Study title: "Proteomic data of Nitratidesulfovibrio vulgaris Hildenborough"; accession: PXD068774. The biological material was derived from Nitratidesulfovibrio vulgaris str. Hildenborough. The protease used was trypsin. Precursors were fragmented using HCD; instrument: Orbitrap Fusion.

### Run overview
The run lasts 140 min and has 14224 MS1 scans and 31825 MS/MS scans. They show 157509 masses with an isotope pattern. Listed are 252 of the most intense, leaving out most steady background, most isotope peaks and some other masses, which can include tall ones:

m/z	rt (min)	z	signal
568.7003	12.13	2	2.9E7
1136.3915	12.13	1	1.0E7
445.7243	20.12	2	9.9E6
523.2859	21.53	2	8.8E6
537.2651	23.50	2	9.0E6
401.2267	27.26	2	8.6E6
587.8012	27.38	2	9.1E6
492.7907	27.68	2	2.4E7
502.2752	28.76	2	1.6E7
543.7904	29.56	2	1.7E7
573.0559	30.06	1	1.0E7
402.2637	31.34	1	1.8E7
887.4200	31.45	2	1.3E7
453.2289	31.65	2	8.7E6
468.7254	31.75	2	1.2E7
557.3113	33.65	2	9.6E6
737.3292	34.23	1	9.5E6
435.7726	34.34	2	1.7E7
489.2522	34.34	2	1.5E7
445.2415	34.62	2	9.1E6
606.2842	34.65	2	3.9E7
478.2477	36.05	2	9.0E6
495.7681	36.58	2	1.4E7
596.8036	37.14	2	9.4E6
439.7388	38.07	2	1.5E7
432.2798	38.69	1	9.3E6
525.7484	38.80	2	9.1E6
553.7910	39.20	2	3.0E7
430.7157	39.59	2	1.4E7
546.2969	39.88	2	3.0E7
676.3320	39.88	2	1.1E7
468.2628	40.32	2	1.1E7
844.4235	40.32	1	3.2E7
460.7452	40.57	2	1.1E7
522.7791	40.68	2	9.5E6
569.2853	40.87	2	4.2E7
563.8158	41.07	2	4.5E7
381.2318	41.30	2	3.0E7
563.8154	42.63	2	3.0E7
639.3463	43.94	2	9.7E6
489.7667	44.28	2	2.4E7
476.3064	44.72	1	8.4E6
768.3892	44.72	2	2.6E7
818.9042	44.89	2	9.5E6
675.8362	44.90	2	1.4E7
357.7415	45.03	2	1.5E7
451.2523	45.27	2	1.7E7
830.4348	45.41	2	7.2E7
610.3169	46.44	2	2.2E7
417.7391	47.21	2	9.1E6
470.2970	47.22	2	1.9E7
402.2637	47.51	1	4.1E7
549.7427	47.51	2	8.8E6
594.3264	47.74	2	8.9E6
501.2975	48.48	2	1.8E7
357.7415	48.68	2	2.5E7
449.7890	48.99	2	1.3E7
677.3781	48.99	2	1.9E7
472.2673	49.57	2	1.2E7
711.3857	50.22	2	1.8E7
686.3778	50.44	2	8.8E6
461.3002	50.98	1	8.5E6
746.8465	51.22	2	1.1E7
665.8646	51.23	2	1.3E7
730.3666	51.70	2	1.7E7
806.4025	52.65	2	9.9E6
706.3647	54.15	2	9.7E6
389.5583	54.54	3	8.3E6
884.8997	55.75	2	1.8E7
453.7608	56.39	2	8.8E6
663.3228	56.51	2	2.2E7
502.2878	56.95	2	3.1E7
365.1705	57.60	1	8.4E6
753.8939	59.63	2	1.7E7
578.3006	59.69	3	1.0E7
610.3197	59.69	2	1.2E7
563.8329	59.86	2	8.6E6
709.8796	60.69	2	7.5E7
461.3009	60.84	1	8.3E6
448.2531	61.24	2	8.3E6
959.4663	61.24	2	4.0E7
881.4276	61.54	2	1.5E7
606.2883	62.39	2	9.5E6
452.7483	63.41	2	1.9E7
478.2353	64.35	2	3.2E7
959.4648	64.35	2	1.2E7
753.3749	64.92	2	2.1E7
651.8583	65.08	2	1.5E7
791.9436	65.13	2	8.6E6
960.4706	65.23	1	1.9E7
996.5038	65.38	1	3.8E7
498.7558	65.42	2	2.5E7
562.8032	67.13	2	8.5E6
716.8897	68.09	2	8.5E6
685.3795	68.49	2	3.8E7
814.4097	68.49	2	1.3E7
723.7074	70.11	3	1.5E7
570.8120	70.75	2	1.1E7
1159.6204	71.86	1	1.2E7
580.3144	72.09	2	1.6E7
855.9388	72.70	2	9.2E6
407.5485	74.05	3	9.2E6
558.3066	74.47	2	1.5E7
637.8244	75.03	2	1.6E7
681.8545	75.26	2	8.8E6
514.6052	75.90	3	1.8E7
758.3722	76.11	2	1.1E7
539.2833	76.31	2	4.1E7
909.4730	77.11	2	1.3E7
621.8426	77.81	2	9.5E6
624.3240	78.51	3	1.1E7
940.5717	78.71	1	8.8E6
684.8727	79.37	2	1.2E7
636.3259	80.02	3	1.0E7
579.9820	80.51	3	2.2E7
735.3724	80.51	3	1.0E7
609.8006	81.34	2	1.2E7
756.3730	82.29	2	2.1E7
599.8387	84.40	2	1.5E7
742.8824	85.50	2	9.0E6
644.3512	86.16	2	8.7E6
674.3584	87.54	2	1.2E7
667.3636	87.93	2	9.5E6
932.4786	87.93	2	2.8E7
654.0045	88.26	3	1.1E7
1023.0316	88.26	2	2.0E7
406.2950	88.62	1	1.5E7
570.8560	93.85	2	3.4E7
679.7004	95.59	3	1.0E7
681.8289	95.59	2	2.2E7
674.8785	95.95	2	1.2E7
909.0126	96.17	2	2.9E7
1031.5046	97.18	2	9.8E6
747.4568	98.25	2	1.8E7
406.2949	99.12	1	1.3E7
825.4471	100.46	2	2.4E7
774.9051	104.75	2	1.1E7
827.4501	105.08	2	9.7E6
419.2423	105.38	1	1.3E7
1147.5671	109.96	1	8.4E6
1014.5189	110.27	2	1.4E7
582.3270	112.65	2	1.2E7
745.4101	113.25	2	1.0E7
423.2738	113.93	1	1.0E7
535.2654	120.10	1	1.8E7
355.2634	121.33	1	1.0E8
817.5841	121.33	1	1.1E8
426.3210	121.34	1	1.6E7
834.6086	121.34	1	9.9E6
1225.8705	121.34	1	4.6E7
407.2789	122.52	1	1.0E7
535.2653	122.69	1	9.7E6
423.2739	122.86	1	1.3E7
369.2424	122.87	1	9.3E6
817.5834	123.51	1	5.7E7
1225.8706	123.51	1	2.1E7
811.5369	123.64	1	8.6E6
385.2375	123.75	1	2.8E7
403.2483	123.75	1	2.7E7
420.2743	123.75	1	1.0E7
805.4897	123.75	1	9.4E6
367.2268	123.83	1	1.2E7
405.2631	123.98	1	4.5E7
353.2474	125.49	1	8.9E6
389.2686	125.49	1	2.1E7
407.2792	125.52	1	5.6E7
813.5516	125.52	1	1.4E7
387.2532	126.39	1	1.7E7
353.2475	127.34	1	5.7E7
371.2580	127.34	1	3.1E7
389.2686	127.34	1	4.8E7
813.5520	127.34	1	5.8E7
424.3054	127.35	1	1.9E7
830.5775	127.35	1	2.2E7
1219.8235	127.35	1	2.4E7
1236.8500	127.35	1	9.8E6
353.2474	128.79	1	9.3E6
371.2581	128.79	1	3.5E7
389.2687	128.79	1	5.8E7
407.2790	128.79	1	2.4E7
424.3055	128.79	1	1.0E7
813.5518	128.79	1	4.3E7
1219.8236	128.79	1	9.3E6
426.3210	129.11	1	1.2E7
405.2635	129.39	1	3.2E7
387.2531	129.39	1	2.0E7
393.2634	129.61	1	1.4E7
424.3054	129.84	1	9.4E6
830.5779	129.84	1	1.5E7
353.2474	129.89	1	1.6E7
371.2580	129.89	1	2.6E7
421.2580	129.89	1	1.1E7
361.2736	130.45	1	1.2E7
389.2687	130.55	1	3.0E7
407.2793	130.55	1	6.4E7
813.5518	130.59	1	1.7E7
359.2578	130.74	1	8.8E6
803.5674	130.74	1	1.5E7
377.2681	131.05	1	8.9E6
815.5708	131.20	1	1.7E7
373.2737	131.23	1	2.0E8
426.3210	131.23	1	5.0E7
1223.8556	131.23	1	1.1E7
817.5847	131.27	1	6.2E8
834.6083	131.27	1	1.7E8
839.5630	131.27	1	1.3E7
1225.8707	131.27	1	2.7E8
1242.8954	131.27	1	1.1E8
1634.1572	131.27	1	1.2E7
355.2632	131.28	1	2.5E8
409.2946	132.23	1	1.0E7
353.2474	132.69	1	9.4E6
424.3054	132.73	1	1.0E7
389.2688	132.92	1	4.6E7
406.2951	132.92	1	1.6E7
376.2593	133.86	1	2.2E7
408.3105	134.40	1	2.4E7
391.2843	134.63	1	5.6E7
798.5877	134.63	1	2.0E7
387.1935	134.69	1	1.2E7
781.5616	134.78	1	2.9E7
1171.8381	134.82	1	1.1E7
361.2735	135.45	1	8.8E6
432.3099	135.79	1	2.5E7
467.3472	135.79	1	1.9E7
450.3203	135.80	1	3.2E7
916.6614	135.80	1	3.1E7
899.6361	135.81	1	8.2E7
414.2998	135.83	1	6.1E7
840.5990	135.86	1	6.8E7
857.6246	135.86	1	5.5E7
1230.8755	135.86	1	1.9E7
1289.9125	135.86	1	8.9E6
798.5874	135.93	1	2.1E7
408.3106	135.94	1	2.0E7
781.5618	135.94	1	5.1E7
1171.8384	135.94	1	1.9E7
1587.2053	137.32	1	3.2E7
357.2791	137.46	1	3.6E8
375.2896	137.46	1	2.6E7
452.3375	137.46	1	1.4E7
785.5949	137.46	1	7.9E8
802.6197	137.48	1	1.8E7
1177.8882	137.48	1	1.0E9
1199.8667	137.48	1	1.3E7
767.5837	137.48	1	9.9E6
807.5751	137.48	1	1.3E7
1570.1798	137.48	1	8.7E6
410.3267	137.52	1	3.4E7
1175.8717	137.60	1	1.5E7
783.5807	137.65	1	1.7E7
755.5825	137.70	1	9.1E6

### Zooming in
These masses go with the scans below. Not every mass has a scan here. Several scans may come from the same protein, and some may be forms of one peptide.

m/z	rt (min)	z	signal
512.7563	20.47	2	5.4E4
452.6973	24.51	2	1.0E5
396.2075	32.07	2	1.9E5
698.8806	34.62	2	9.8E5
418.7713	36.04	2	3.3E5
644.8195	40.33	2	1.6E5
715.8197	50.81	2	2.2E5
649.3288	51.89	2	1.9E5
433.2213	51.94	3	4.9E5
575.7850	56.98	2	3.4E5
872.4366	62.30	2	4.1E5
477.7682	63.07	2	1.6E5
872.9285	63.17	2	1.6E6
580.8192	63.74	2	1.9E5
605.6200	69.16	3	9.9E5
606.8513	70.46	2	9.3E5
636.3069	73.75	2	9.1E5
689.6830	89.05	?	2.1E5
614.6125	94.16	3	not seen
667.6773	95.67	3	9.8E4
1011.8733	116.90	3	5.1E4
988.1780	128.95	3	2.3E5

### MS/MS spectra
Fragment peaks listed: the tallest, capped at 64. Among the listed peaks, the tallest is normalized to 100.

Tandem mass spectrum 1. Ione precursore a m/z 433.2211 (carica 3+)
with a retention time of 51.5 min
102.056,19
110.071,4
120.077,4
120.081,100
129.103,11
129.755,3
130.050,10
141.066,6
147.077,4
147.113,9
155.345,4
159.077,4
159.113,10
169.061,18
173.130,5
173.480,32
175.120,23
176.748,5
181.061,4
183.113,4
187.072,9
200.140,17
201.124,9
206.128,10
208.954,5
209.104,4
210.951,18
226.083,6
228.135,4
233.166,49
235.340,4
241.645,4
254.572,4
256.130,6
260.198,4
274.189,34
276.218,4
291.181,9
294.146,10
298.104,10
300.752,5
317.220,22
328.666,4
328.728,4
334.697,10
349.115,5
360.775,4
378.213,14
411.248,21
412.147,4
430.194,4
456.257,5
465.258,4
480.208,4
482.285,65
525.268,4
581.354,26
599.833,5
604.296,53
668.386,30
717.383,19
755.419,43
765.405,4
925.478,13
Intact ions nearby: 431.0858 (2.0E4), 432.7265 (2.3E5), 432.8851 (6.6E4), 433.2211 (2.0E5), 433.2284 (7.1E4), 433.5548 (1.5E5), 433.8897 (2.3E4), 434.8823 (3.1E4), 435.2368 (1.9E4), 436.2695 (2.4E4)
Annotation: 175.12 (y1 +R), 274.19 (y2 +V), 411.25 (y3 +H), 206.13 (y3^2), 482.29 (y4 +A), 241.65 (y4^2), 581.35 (y5 +V), 291.18 (y5^2), 668.39 (y6 +S), 334.70 (y6^2), 755.42 (y7 +S), 378.21 (y7^2), 187.07 (b2 +EG), 465.26 (y4-NH3), 169.06 (b2-H2O), 298.10 (b3-H2O), 412.15 (b4-H2O), 102.06 (a1), 159.08 (a2), 173.13 (int IS-CO), 183.11 (int IS-H2O), 200.14 (int NI-CO), 201.12 (int IS), 209.10 (int AH), 228.14 (int NI), 110.07 (imm. H)
Candidate sequences:
  EGENISSVAHVR (confidence 0.99)
Source protein: Outer membrane protein assembly factor BamA (bamA, Q729H8)

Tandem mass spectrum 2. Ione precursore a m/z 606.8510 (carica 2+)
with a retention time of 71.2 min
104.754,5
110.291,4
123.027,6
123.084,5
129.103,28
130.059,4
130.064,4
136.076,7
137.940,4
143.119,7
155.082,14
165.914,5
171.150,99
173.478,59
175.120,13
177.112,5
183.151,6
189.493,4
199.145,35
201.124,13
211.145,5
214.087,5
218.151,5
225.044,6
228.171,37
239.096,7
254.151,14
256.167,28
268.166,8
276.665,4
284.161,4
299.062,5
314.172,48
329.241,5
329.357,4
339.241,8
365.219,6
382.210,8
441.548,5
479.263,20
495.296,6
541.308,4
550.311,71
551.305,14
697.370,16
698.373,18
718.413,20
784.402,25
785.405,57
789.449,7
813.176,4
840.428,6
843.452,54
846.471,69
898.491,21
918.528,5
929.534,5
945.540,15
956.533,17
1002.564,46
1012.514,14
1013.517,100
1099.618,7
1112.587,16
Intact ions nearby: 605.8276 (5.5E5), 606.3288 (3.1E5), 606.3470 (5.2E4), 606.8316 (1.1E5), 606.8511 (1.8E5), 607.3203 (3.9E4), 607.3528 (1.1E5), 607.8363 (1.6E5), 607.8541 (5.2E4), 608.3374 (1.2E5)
Annotation: 175.12 (y1 +R), 718.41 (y6), 789.45 (y7 +A), 846.47 (y8 +G), 945.54 (y9 +V), 1002.56 (y10 +G), 1099.62 (y11 +P), 550.31 (y11^2), 211.15 (b2 +LP), 268.17 (b3 +G), 495.30 (b6 +VGA), 541.31 (y11-H2O^2), 183.15 (a2), 254.15 (int PGV), 382.21 (int PGVGA)
Candidate sequences:
  LPGVGALTVTER (confidence 0.99)
Source protein: DNA-binding protein HU (hup-4, Q725K7)

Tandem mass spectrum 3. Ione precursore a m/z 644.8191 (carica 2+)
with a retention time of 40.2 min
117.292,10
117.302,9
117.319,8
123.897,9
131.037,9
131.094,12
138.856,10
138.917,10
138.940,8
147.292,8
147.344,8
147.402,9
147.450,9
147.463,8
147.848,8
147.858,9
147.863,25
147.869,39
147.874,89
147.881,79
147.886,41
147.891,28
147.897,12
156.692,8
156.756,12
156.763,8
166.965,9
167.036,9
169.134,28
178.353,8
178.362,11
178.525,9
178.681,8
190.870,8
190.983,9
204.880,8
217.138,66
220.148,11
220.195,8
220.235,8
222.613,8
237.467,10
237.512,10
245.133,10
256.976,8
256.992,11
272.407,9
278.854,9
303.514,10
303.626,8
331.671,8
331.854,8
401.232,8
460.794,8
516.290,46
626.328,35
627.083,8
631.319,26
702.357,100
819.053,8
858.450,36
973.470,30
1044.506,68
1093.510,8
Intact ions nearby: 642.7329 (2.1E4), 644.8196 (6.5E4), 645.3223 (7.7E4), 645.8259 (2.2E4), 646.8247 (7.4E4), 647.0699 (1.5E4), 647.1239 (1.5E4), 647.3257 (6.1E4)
Annotation: 516.29 (y5), 631.32 (y6 +N(+0.98)), 702.36 (y7 +A), 858.45 (y9 +GV), 973.47 (y10 +D), 1044.51 (y11 +A), 245.13 (b2 +IM), 217.14 (a2)
Candidate sequences:
  IMADGVAN(+0.98)GQGVR (confidence 0.99)
Source protein: DNA-binding protein HU (hup-4, Q725K7)

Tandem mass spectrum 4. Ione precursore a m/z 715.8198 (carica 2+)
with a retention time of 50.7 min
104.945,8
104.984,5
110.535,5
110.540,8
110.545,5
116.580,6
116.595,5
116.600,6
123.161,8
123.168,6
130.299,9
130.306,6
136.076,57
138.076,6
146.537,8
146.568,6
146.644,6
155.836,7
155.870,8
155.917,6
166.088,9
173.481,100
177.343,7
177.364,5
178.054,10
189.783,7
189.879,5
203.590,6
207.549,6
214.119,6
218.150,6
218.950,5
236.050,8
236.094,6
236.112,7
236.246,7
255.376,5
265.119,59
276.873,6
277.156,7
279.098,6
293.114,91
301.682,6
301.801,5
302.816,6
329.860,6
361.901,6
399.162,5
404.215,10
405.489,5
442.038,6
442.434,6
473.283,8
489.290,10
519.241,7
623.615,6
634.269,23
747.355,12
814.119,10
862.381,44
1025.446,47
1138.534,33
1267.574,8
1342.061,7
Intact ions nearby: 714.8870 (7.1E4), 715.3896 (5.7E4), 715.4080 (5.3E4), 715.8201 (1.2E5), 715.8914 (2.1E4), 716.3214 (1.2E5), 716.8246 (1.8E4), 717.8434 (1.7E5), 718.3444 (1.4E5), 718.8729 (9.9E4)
Annotation: 218.15 (y2 +AK), 404.22 (y4 +DA), 519.24 (y5 +D), 634.27 (y6 +D), 747.36 (y7 +I), 862.38 (y8 +D), 1025.45 (y9 +Y), 1138.53 (y10 +L), 1267.57 (y11 +E), 293.11 (b2 +YE), 265.12 (a2), 277.16 (int LY), 279.10 (int YD), 136.08 (imm. Y)
Candidate sequences:
  YELYDIDDDAAK (confidence 0.99)
Source protein: Outer membrane protein assembly factor BamA (bamA, Q729H8)

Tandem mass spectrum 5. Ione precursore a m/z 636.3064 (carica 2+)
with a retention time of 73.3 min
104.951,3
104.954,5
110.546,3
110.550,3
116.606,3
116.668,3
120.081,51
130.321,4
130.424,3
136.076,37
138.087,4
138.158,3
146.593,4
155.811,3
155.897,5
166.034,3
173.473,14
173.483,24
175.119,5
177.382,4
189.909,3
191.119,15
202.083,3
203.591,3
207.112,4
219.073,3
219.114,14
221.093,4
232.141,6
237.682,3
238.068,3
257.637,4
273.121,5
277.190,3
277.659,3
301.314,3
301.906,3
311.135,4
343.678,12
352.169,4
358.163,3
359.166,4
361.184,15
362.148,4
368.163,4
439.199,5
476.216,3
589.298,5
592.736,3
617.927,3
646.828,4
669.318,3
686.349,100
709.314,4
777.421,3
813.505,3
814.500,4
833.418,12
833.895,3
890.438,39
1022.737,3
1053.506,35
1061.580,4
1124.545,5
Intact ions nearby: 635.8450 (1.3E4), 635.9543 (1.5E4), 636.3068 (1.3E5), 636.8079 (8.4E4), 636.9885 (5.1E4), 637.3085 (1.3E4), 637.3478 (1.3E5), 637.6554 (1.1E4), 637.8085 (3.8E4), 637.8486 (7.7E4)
Annotation: 175.12 (y1 +R), 232.14 (y2 +G), 361.18 (y3 +E), 476.22 (y4 +D), 589.30 (y5 +L), 686.35 (y6 +P), 343.68 (y6^2), 833.42 (y7 +F), 890.44 (y8 +G), 1053.51 (y9 +Y), 1124.55 (y10 +A), 219.11 (b2 +FA), 439.20 (b4 +YG), 669.32 (y6-NH3), 191.12 (a2), 221.09 (int YG), 358.16 (int LDE), 368.16 (int YGF), 120.08 (imm. F), 136.08 (imm. Y)
Candidate sequences:
  FAYGFPLDEGR (confidence 0.99)
Source protein: Outer membrane protein assembly factor BamA (bamA, Q729H8)

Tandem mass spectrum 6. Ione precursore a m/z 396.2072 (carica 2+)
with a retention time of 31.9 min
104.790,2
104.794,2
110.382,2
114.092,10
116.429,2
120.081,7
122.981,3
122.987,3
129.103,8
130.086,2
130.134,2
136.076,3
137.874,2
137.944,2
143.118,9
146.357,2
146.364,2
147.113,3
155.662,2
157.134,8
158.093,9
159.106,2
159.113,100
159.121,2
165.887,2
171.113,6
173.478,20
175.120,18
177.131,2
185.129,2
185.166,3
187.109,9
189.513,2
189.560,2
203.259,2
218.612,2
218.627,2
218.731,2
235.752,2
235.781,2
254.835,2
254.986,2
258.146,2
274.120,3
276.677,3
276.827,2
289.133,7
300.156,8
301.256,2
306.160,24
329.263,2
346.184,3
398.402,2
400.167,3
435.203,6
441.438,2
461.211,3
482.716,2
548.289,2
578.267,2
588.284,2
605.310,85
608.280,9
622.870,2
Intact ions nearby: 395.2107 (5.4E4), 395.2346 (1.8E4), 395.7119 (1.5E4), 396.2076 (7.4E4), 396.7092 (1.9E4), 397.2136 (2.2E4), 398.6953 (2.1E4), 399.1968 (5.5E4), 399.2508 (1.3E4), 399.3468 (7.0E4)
Annotation: 175.12 (y1 +R), 306.16 (y2 +M), 435.20 (y3 +E), 548.29 (y4 +L), 605.31 (y5 +G), 187.11 (b2 +SV), 158.09 (y1-NH3), 289.13 (y2-NH3), 588.28 (y5-NH3), 159.11 (a2), 143.12 (int GL-CO), 171.11 (int GL), 300.16 (int GLE)
Candidate sequences:
  SVGLEMR (confidence 0.99)
Source protein: Outer membrane protein assembly factor BamA (bamA, Q729H8)

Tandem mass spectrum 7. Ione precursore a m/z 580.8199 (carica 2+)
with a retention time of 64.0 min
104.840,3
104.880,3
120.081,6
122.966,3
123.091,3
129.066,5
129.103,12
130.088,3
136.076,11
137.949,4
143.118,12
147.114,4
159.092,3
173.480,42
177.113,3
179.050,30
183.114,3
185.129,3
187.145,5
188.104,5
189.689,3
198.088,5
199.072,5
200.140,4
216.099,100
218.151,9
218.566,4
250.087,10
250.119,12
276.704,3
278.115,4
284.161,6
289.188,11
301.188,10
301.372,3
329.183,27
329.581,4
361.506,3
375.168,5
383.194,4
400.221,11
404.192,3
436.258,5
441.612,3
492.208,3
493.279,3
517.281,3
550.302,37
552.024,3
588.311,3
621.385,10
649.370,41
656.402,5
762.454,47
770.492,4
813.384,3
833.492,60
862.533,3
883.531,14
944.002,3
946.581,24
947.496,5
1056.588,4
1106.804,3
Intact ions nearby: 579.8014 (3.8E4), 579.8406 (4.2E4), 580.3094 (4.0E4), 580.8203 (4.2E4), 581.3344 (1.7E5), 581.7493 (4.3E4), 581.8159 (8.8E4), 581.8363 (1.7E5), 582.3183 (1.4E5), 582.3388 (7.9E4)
Annotation: 147.11 (y1 +K), 301.19 (y3 +GP), 656.40 (y6 +IEL), 883.53 (y8 +NL), 278.12 (b2 +NY), 129.10 (y1-H2O), 130.09 (y1-NH3), 284.16 (y3-NH3), 250.12 (a2), 136.08 (imm. Y)
Candidate sequences:
  NYNLIELGPK (confidence 0.90)
Source protein: Uncharacterized protein (DVU_2019, Q72AH6)
Likely also present: TNIALVGGFAAK, 2+, precursor 581.34. Ions: 216.10 (b2), 218.15 (y2), 289.19 (y3), 329.18 (b3), 400.22 (b4), 436.26 (y4), 493.28 (y5), 550.30 (y6), 649.37 (y7), 762.45 (y8), 833.49 (y9), 946.58 (y10)

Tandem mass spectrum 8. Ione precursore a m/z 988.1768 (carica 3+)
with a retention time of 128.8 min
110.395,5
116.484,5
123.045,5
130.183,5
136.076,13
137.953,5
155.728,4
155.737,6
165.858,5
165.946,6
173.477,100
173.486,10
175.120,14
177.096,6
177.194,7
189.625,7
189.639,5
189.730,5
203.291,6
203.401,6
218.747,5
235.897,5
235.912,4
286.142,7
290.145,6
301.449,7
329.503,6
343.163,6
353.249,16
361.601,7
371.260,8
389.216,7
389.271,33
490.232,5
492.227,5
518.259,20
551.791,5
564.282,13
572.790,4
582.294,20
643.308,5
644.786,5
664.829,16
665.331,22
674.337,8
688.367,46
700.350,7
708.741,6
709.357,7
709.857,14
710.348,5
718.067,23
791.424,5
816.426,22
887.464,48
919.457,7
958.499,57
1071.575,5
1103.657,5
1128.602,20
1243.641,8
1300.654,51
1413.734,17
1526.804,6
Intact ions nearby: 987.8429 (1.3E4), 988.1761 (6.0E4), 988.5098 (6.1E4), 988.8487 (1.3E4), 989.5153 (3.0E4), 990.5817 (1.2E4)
Annotation: 175.12 (y1 +R), 290.15 (y2 +D), 389.22 (y3 +V), 518.26 (y4 +E), 688.37 (y6 +GI), 816.43 (y7 +Q), 887.46 (y8 +A), 958.50 (y9 +A), 1071.58 (y10 +L), 1128.60 (y11 +G), 1243.64 (y12 +D), 1300.65 (y13 +G), 1413.73 (y14 +I), 1526.80 (y15 +I), 286.14 (b3 +VGE), 643.31 (b6 +NDK), 919.46 (b8 +LY), 572.79 (b11-H2O^2), 674.34 (b13-NH3^2), 709.36 (b14-H2O^2), 709.86 (b14-NH3^2), 343.16 (int IGDG), 136.08 (imm. Y)
Candidate sequences:
  VGENDKLYGSVTTAIIGDGLAAQGIEVDR via the M+1 peak (confidence 0.90)
Source protein: Large ribosomal subunit protein bL9 (rplI, Q72DH1)

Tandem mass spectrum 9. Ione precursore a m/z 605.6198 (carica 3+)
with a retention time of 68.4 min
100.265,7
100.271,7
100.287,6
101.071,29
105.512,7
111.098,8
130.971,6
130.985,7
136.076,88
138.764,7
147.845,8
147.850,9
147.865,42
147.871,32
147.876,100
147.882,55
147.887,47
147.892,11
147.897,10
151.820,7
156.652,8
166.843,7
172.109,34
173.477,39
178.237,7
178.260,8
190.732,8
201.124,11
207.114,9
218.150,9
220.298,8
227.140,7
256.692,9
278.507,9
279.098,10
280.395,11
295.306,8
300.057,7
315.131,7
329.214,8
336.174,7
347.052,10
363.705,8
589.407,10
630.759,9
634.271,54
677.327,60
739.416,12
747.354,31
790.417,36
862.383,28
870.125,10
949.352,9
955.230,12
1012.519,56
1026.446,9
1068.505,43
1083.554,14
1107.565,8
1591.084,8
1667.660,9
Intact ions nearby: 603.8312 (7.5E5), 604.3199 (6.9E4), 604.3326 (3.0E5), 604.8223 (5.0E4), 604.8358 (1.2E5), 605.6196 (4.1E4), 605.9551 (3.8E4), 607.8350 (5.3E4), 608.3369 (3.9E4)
Relative to scan 4, this peptide measures about 384.21 Da heavier. The peaks in common include scan 4's y2, y6, y7 and y8. Shifted by that mass: that scan's b2 to 677.33 (b5 here).
Annotation: 218.15 (y2 +AK), 634.27 (y6), 747.35 (y7 +I), 862.38 (y8 +D), 677.33 (b5), 790.42 (b6 +L), 1068.51 (b8 +YD), 201.12 (a2), 136.08 (imm. Y)
Candidate sequences:
  LDRYELYDIDDDAAK (confidence 0.90)
Source protein: Outer membrane protein assembly factor BamA (bamA, Q729H8)

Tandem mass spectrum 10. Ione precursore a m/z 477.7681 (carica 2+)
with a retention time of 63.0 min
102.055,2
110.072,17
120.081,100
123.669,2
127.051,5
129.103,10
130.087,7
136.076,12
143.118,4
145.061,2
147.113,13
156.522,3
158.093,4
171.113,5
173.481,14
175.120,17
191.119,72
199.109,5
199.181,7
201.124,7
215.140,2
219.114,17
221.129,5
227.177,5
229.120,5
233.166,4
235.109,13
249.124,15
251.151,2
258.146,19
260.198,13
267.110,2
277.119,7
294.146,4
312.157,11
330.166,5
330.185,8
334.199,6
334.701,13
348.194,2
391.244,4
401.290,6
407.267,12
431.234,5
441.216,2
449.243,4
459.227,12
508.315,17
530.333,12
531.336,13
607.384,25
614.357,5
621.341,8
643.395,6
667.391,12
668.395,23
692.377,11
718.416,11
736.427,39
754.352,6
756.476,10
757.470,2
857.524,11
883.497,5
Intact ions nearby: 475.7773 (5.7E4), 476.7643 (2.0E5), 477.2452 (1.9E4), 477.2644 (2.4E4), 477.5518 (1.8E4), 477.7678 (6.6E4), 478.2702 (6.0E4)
Annotation: 147.11 (y1 +K), 260.20 (y2 +I), 407.27 (y3 +F), 508.32 (y4 +T), 607.38 (y5 +V), 736.43 (y6 +E), 883.50 (y7 +F), 219.11 (b2 +AF), 129.10 (y1-H2O), 130.09 (y1-NH3), 718.42 (y6-H2O), 191.12 (a2), 201.12 (int VT), 221.13 (int TF-CO), 229.12 (int EV), 249.12 (int TF), 277.12 (int FE), 312.16 (int EVT-H2O), 330.17 (int EVT), 330.19 (int VTF-H2O), 348.19 (int VTF), 102.06 (imm. E), 120.08 (imm. F)
Candidate sequences:
  AFEVTFIK (confidence 0.99)
Source protein: Uncharacterized protein (DVU_2019, Q72AH6)

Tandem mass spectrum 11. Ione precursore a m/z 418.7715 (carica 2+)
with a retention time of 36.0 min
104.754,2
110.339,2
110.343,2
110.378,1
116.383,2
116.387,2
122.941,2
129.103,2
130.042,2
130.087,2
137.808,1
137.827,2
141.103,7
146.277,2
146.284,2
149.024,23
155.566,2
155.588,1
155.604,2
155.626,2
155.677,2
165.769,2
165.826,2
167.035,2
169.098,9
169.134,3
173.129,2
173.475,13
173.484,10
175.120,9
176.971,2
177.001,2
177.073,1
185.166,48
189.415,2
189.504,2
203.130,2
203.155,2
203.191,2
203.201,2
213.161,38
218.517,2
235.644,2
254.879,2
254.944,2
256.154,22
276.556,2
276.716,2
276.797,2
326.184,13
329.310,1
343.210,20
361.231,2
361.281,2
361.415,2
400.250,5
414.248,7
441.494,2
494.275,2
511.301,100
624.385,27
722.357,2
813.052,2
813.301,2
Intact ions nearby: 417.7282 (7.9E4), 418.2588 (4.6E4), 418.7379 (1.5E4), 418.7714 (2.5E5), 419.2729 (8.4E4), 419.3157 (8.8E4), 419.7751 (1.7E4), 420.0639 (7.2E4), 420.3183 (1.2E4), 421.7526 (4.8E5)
Annotation: 175.12 (y1 +R), 343.21 (y3 +PA), 414.25 (y4 +A), 511.30 (y5 +P), 256.15 (y5^2), 624.39 (y6 +L), 213.16 (b2 +LV), 326.18 (y3-NH3), 494.28 (y5-NH3), 185.17 (a2), 141.10 (int PA-CO), 169.10 (int PA)
Candidate sequences:
  LVLPAPAR (confidence 0.98)
Source protein: Pyruvate formate lyase-activating protein (Dvul_0572, A0A0H3A7Y7)

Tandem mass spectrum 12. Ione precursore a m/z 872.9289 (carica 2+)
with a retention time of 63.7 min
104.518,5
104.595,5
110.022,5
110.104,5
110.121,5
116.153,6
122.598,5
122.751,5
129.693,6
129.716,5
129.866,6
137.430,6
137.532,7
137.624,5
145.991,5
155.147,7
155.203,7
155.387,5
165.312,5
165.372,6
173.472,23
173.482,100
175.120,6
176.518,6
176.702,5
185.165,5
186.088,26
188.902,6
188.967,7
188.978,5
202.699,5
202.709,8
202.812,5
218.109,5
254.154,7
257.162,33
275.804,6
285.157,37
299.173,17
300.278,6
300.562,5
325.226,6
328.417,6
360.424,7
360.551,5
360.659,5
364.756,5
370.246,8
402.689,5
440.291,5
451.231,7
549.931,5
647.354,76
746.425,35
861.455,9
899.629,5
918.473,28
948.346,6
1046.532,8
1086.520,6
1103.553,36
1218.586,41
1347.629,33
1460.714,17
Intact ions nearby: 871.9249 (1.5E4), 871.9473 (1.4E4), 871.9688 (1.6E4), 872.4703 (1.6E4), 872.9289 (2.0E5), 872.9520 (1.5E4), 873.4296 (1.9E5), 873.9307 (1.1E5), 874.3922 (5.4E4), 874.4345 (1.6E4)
Annotation: 175.12 (y1 +R), 451.23 (y3 +FE), 647.35 (y5 +PV), 746.43 (y6 +V), 861.46 (y7 +D), 918.47 (y8 +G), 1046.53 (y9 +Q), 1103.55 (y10 +G), 1218.59 (y11 +N(+0.98)), 1347.63 (y12 +E), 1460.71 (y13 +L), 186.09 (b3 +GGA), 285.16 (b4 +V), 1086.52 (y10-NH3), 257.16 (a4)
Candidate sequences:
  GGAVLEN(+0.98)GQGDVPVFER (confidence 0.99)
Source protein: Outer membrane protein assembly factor BamA (bamA, Q729H8)

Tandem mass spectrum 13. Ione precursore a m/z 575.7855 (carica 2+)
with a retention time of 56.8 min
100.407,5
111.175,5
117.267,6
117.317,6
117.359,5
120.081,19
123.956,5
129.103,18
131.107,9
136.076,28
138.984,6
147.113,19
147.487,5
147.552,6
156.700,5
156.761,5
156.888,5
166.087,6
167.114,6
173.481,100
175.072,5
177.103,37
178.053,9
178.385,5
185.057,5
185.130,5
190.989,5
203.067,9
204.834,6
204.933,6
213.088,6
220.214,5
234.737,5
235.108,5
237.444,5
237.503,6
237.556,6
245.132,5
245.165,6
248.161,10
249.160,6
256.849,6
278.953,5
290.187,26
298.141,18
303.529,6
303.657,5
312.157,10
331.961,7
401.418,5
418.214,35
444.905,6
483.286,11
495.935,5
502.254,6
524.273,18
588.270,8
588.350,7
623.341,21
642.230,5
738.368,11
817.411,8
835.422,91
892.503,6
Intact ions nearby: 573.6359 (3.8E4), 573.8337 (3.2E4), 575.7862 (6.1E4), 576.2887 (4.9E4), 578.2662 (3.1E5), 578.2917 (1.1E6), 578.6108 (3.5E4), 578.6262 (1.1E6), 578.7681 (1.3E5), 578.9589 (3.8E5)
Annotation: 147.11 (y1 +K), 248.16 (y2 +T), 524.27 (y4 +FE), 623.34 (y5 +V), 738.37 (y6 +D), 835.42 (y7 +P), 418.21 (y7^2), 203.07 (b2 +DS), 129.10 (y1-H2O), 817.41 (y7-H2O), 185.06 (b2-H2O), 298.14 (b3-H2O), 175.07 (a2), 312.16 (int PDV), 588.27 (int PDVFE), 120.08 (imm. F)
Candidate sequences:
  DSLPDVFETK (confidence 0.99)
Source protein: DNA-binding protein HU (hup-4, Q725K7)

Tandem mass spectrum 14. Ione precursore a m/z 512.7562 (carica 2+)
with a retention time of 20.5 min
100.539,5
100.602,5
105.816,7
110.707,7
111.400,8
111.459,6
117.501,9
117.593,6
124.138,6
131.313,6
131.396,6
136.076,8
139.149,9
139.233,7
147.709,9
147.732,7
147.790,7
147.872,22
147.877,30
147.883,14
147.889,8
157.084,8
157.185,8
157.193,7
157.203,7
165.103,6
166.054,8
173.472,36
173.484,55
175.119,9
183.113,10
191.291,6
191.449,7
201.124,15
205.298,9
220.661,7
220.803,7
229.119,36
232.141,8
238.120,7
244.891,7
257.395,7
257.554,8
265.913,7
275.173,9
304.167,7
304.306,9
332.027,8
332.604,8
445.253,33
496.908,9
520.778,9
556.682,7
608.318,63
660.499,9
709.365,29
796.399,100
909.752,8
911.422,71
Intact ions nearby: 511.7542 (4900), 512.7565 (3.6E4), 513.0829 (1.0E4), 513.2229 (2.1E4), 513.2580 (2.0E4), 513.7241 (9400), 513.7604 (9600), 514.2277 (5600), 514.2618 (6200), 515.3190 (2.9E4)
Annotation: 175.12 (y1 +R), 445.25 (y4 +GNV), 608.32 (y5 +Y), 709.37 (y6 +T), 796.40 (y7 +S), 911.42 (y8 +D), 229.12 (b2 +ID), 201.12 (a2), 136.08 (imm. Y)
Candidate sequences:
  IDSTYGNVR (confidence 0.99)
Source protein: Uncharacterized protein (DVU_2019, Q72AH6)

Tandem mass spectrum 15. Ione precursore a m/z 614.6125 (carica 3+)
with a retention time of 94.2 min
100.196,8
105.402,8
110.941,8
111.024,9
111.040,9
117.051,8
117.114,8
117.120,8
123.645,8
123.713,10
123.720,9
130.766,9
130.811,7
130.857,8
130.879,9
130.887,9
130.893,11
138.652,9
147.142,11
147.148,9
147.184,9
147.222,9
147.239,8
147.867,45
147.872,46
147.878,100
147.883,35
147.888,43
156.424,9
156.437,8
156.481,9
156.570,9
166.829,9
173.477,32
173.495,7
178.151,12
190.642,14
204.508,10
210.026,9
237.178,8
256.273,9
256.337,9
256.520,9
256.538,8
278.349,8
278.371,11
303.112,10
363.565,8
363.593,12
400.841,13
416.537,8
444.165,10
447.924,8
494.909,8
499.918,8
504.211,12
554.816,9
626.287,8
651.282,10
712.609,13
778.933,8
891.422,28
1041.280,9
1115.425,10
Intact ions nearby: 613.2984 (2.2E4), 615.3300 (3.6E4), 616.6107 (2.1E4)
Annotation: no ion series assigned
Candidate sequences: unknown

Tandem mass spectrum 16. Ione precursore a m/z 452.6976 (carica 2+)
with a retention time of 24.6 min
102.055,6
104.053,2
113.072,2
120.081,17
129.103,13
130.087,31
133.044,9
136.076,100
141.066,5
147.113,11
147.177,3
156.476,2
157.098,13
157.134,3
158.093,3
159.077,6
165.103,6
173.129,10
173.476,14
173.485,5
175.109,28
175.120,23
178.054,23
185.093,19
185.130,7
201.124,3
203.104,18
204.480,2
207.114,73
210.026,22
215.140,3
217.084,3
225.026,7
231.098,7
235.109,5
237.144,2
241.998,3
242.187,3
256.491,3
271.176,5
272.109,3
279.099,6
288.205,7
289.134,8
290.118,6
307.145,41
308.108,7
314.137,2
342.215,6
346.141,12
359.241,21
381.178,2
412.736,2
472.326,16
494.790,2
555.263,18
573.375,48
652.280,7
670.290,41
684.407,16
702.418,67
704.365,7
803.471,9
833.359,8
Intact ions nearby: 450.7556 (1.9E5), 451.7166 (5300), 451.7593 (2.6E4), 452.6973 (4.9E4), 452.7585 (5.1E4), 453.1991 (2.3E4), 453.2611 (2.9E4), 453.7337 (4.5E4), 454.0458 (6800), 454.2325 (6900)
Annotation: 147.11 (y1 +K), 307.15 (y2 +C(+57.02)), 555.26 (y4 +TF), 670.29 (y5 +D), 833.36 (y6 +Y), 235.11 (b2 +AY), 129.10 (y1-H2O), 130.09 (y1-NH3), 289.13 (y2-H2O), 290.12 (y2-NH3), 652.28 (y5-H2O), 207.11 (a2), 217.08 (int DT), 279.10 (int YD), 308.11 (int FC(+57.02)), 120.08 (imm. F), 133.04 (imm. C(cam)), 136.08 (imm. Y)
Candidate sequences:
  AYDTFC(+57.02)K (confidence 0.99)
Source protein: DNA-binding protein HU (hup-4, Q725K7)

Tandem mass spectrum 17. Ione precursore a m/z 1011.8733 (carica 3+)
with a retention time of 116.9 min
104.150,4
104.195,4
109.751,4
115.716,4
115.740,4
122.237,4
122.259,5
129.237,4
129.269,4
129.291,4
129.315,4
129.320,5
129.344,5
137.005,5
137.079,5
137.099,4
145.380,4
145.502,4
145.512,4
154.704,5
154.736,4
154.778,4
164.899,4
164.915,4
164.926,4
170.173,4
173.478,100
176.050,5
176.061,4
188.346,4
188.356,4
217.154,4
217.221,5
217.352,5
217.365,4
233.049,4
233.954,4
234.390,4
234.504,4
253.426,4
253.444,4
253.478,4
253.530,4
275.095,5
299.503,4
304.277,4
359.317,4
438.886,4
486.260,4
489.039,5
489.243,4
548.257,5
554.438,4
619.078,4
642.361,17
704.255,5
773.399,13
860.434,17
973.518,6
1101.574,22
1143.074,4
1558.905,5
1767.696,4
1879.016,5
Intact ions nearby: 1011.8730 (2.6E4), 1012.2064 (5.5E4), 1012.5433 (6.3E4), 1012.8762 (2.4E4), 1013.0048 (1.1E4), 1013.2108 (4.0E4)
Annotation: 642.36 (y6), 773.40 (y7 +M), 860.43 (y8 +S), 973.52 (y9 +L), 1101.57 (y11 +GA)
Candidate sequences:
  LAALQDAIGGGPVADTGAAAVLGALSMPEVAAR (confidence 0.60)
Source protein: Pyruvate formate lyase-activating protein (Dvul_0572, A0A0H3A7Y7), if the peptide is right

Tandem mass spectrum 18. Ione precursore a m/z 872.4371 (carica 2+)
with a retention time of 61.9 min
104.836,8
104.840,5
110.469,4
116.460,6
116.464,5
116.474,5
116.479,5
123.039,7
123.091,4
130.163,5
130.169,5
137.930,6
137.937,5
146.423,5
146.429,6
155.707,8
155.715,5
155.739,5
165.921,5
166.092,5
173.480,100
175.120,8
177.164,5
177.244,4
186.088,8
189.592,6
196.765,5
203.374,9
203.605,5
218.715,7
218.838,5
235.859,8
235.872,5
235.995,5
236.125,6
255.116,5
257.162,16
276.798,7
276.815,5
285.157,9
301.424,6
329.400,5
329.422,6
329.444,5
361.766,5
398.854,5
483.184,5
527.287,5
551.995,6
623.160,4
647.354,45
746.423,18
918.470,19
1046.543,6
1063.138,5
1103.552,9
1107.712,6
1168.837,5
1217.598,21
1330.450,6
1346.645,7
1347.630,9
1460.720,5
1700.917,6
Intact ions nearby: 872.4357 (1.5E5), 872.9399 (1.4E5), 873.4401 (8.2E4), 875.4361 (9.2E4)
Against scan 12, this peptide measures about 0.98 Da lighter. The peaks in common include that scan's b3, b4, y1, y5, y6, y8, y9 and y10. Moved by the same mass: scan 12's y11 to 1217.60, y12 to 1346.65.
Annotation: 175.12 (y1 +R), 647.35 (y5), 746.42 (y6 +V), 918.47 (y8 +GD), 1046.54 (y9 +Q), 1103.55 (y10 +G), 1217.60 (y11 +N), 1346.65 (y12 +E), 186.09 (b3 +GGA), 285.16 (b4 +V), 527.29 (b6 +LE), 257.16 (a4)
Candidate sequences:
  GGAVLENGQGDVPVFER (confidence 0.99)
Source protein: Outer membrane protein assembly factor BamA (bamA, Q729H8)

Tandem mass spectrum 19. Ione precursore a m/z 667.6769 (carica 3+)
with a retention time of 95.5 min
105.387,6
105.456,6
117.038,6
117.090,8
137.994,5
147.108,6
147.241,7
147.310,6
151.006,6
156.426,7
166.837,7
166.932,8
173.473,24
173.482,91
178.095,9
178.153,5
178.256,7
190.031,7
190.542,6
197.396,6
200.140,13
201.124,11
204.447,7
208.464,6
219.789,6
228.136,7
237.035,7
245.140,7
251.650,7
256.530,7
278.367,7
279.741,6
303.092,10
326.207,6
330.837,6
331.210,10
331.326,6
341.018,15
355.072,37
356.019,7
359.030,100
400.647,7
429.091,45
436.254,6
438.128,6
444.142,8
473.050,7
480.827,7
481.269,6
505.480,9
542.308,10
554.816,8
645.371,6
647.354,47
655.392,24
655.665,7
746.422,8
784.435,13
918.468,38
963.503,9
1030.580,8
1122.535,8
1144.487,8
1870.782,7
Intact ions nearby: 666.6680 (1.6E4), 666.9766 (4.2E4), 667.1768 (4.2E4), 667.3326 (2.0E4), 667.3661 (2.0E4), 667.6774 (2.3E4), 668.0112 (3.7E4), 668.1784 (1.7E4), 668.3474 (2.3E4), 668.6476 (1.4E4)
Against scan 18, this peptide measures about 257.15 Da heavier. Shared peaks include that scan's y5, y6 and y8. Shifted by that mass: that scan's b4 to 542.31 (b6 here), b6 to 784.44 (b8 here).
Annotation: 647.35 (y5), 746.42 (y6 +V), 918.47 (y8 +GD), 542.31 (b6), 655.39 (b7 +L), 784.44 (b8 +E)
Candidate sequences:
  TRGGAVLENGQGDVPVFER (confidence 0.90)
Source protein: Outer membrane protein assembly factor BamA (bamA, Q729H8)

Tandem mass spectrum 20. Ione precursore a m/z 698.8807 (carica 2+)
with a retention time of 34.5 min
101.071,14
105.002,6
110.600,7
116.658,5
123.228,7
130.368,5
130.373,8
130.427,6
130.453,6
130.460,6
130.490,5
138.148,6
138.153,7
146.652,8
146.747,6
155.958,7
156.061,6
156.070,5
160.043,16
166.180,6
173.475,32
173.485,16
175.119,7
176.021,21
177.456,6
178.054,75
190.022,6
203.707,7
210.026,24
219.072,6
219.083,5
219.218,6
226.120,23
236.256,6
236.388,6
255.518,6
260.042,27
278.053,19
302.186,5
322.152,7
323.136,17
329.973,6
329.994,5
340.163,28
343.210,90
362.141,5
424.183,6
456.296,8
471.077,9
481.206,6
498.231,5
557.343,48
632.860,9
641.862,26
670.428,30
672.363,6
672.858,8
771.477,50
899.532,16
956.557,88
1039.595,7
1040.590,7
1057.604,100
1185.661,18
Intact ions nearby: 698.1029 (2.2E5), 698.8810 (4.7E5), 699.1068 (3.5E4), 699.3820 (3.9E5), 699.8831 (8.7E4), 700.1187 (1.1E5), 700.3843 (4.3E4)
Annotation: 175.12 (y1 +R), 343.21 (y3 +PA), 456.30 (y4 +I), 557.34 (y5 +T), 670.43 (y6 +I), 771.48 (y7 +T), 899.53 (y8 +Q), 956.56 (y9 +G), 1057.60 (y10 +T), 1185.66 (y11 +Q), 641.86 (y12^2 +P), 340.16 (b3 +NPQ), 498.23 (b5 +TG), 1039.60 (y10-H2O), 632.86 (y12-H2O^2), 322.15 (b3-H2O), 323.14 (b3-NH3), 424.18 (b4-NH3), 481.21 (b5-NH3), 226.12 (int PQ), 101.07 (imm. Q), 1040.59 (y10-H2O iso1)
Candidate sequences:
  NPQTGQTITIPAR (confidence 0.99)
Source protein: DNA-binding protein HU (hup-4, Q725K7)

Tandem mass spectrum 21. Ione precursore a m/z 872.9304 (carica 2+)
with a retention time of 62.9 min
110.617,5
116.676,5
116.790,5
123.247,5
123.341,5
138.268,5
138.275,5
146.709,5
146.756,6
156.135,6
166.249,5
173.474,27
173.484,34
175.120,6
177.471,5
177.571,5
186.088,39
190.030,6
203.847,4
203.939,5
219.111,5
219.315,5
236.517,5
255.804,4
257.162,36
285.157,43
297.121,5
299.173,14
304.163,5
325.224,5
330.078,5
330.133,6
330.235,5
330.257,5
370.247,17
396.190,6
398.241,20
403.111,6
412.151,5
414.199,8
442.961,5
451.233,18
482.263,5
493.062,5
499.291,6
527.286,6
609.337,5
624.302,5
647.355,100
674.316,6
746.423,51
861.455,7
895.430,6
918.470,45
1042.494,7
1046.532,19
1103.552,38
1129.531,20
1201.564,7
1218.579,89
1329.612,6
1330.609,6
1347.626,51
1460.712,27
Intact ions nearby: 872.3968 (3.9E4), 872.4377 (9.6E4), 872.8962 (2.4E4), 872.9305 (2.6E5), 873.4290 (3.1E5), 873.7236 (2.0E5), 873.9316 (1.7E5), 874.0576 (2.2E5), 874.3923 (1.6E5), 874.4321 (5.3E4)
The same precursor as scan 12. Shared peaks include scan 12's y6, y7, y8, y9, y10, y11, y12 and y13.
Annotation: 175.12 (y1 +R), 304.16 (y2 +E), 451.23 (y3 +F), 647.36 (y5 +PV), 746.42 (y6 +V), 861.46 (y7 +D), 918.47 (y8 +G), 1046.53 (y9 +Q), 1103.55 (y10 +G), 1218.58 (y11 +N(+0.98)), 1347.63 (y12 +E), 674.32 (y12^2), 1460.71 (y13 +L), 186.09 (b3 +GGA), 285.16 (b4 +V), 398.24 (b5 +L), 527.29 (b6 +E), 1201.56 (y11-NH3), 1329.61 (y12-H2O), 1330.61 (y12-NH3), 624.30 (b7-H2O), 257.16 (a4), 370.25 (a5), 499.29 (a6)
Candidate sequences:
  GGAVLEN(+0.98)GQGDVPVFER (confidence 0.99)
Source protein: Outer membrane protein assembly factor BamA (bamA, Q729H8)

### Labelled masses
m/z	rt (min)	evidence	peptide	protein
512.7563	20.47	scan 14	IDSTYGNVR	Uncharacterized protein (Q72AH6)
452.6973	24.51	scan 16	AYDTFC(+57.02)K	hup-4
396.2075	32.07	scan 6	SVGLEMR	bamA
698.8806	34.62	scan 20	NPQTGQTITIPAR	hup-4
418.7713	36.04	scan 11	LVLPAPAR	Pyruvate formate lyase-activating protein (A0A0H3A7Y7)
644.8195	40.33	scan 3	IMADGVAN(+0.98)GQGVR	hup-4
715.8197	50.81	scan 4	YELYDIDDDAAK	bamA
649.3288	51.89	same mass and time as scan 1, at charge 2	EGENISSVAHVR	bamA
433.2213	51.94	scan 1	EGENISSVAHVR	bamA
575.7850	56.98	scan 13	DSLPDVFETK	hup-4
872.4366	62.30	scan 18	GGAVLENGQGDVPVFER	bamA
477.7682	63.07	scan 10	AFEVTFIK	Uncharacterized protein (Q72AH6)
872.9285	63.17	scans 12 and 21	GGAVLEN(+0.98)GQGDVPVFER	bamA
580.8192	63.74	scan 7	NYNLIELGPK	Uncharacterized protein (Q72AH6)
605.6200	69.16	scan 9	LDRYELYDIDDDAAK	bamA
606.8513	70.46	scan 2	LPGVGALTVTER	hup-4
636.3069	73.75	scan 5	FAYGFPLDEGR	bamA
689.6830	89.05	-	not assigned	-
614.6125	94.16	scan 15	not assigned	-
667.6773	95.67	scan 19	TRGGAVLENGQGDVPVFER	bamA
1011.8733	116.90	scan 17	LAALQDAIGGGPVADTGAAAVLGALSMPEVAAR (uncertain)	Pyruvate formate lyase-activating protein (A0A0H3A7Y7), if the peptide is right
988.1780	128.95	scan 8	VGENDKLYGSVTTAIIGDGLAAQGIEVDR via the M+1 peak	rplI

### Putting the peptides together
- Scans 1, 4, 5, 6, 9, 12, 18, 19 and 21: 7 peptides of Outer membrane protein assembly factor BamA (bamA, Q729H8). These scans cover residues 564-578, 584-595, 653-671, 748-754 and 764-774 of its 791 residues.
- Scans 2, 3, 13, 16 and 20: 5 peptides of DNA-binding protein HU (hup-4, Q725K7). These scans cover residues 13-22, 28-59 and 66-78 of its 95 residues.
- Scans 7, 10 and 14: 3 peptides of Uncharacterized protein (DVU_2019, Q72AH6). These scans cover residues 216-225, 454-462 and 674-681 of its 689 residues.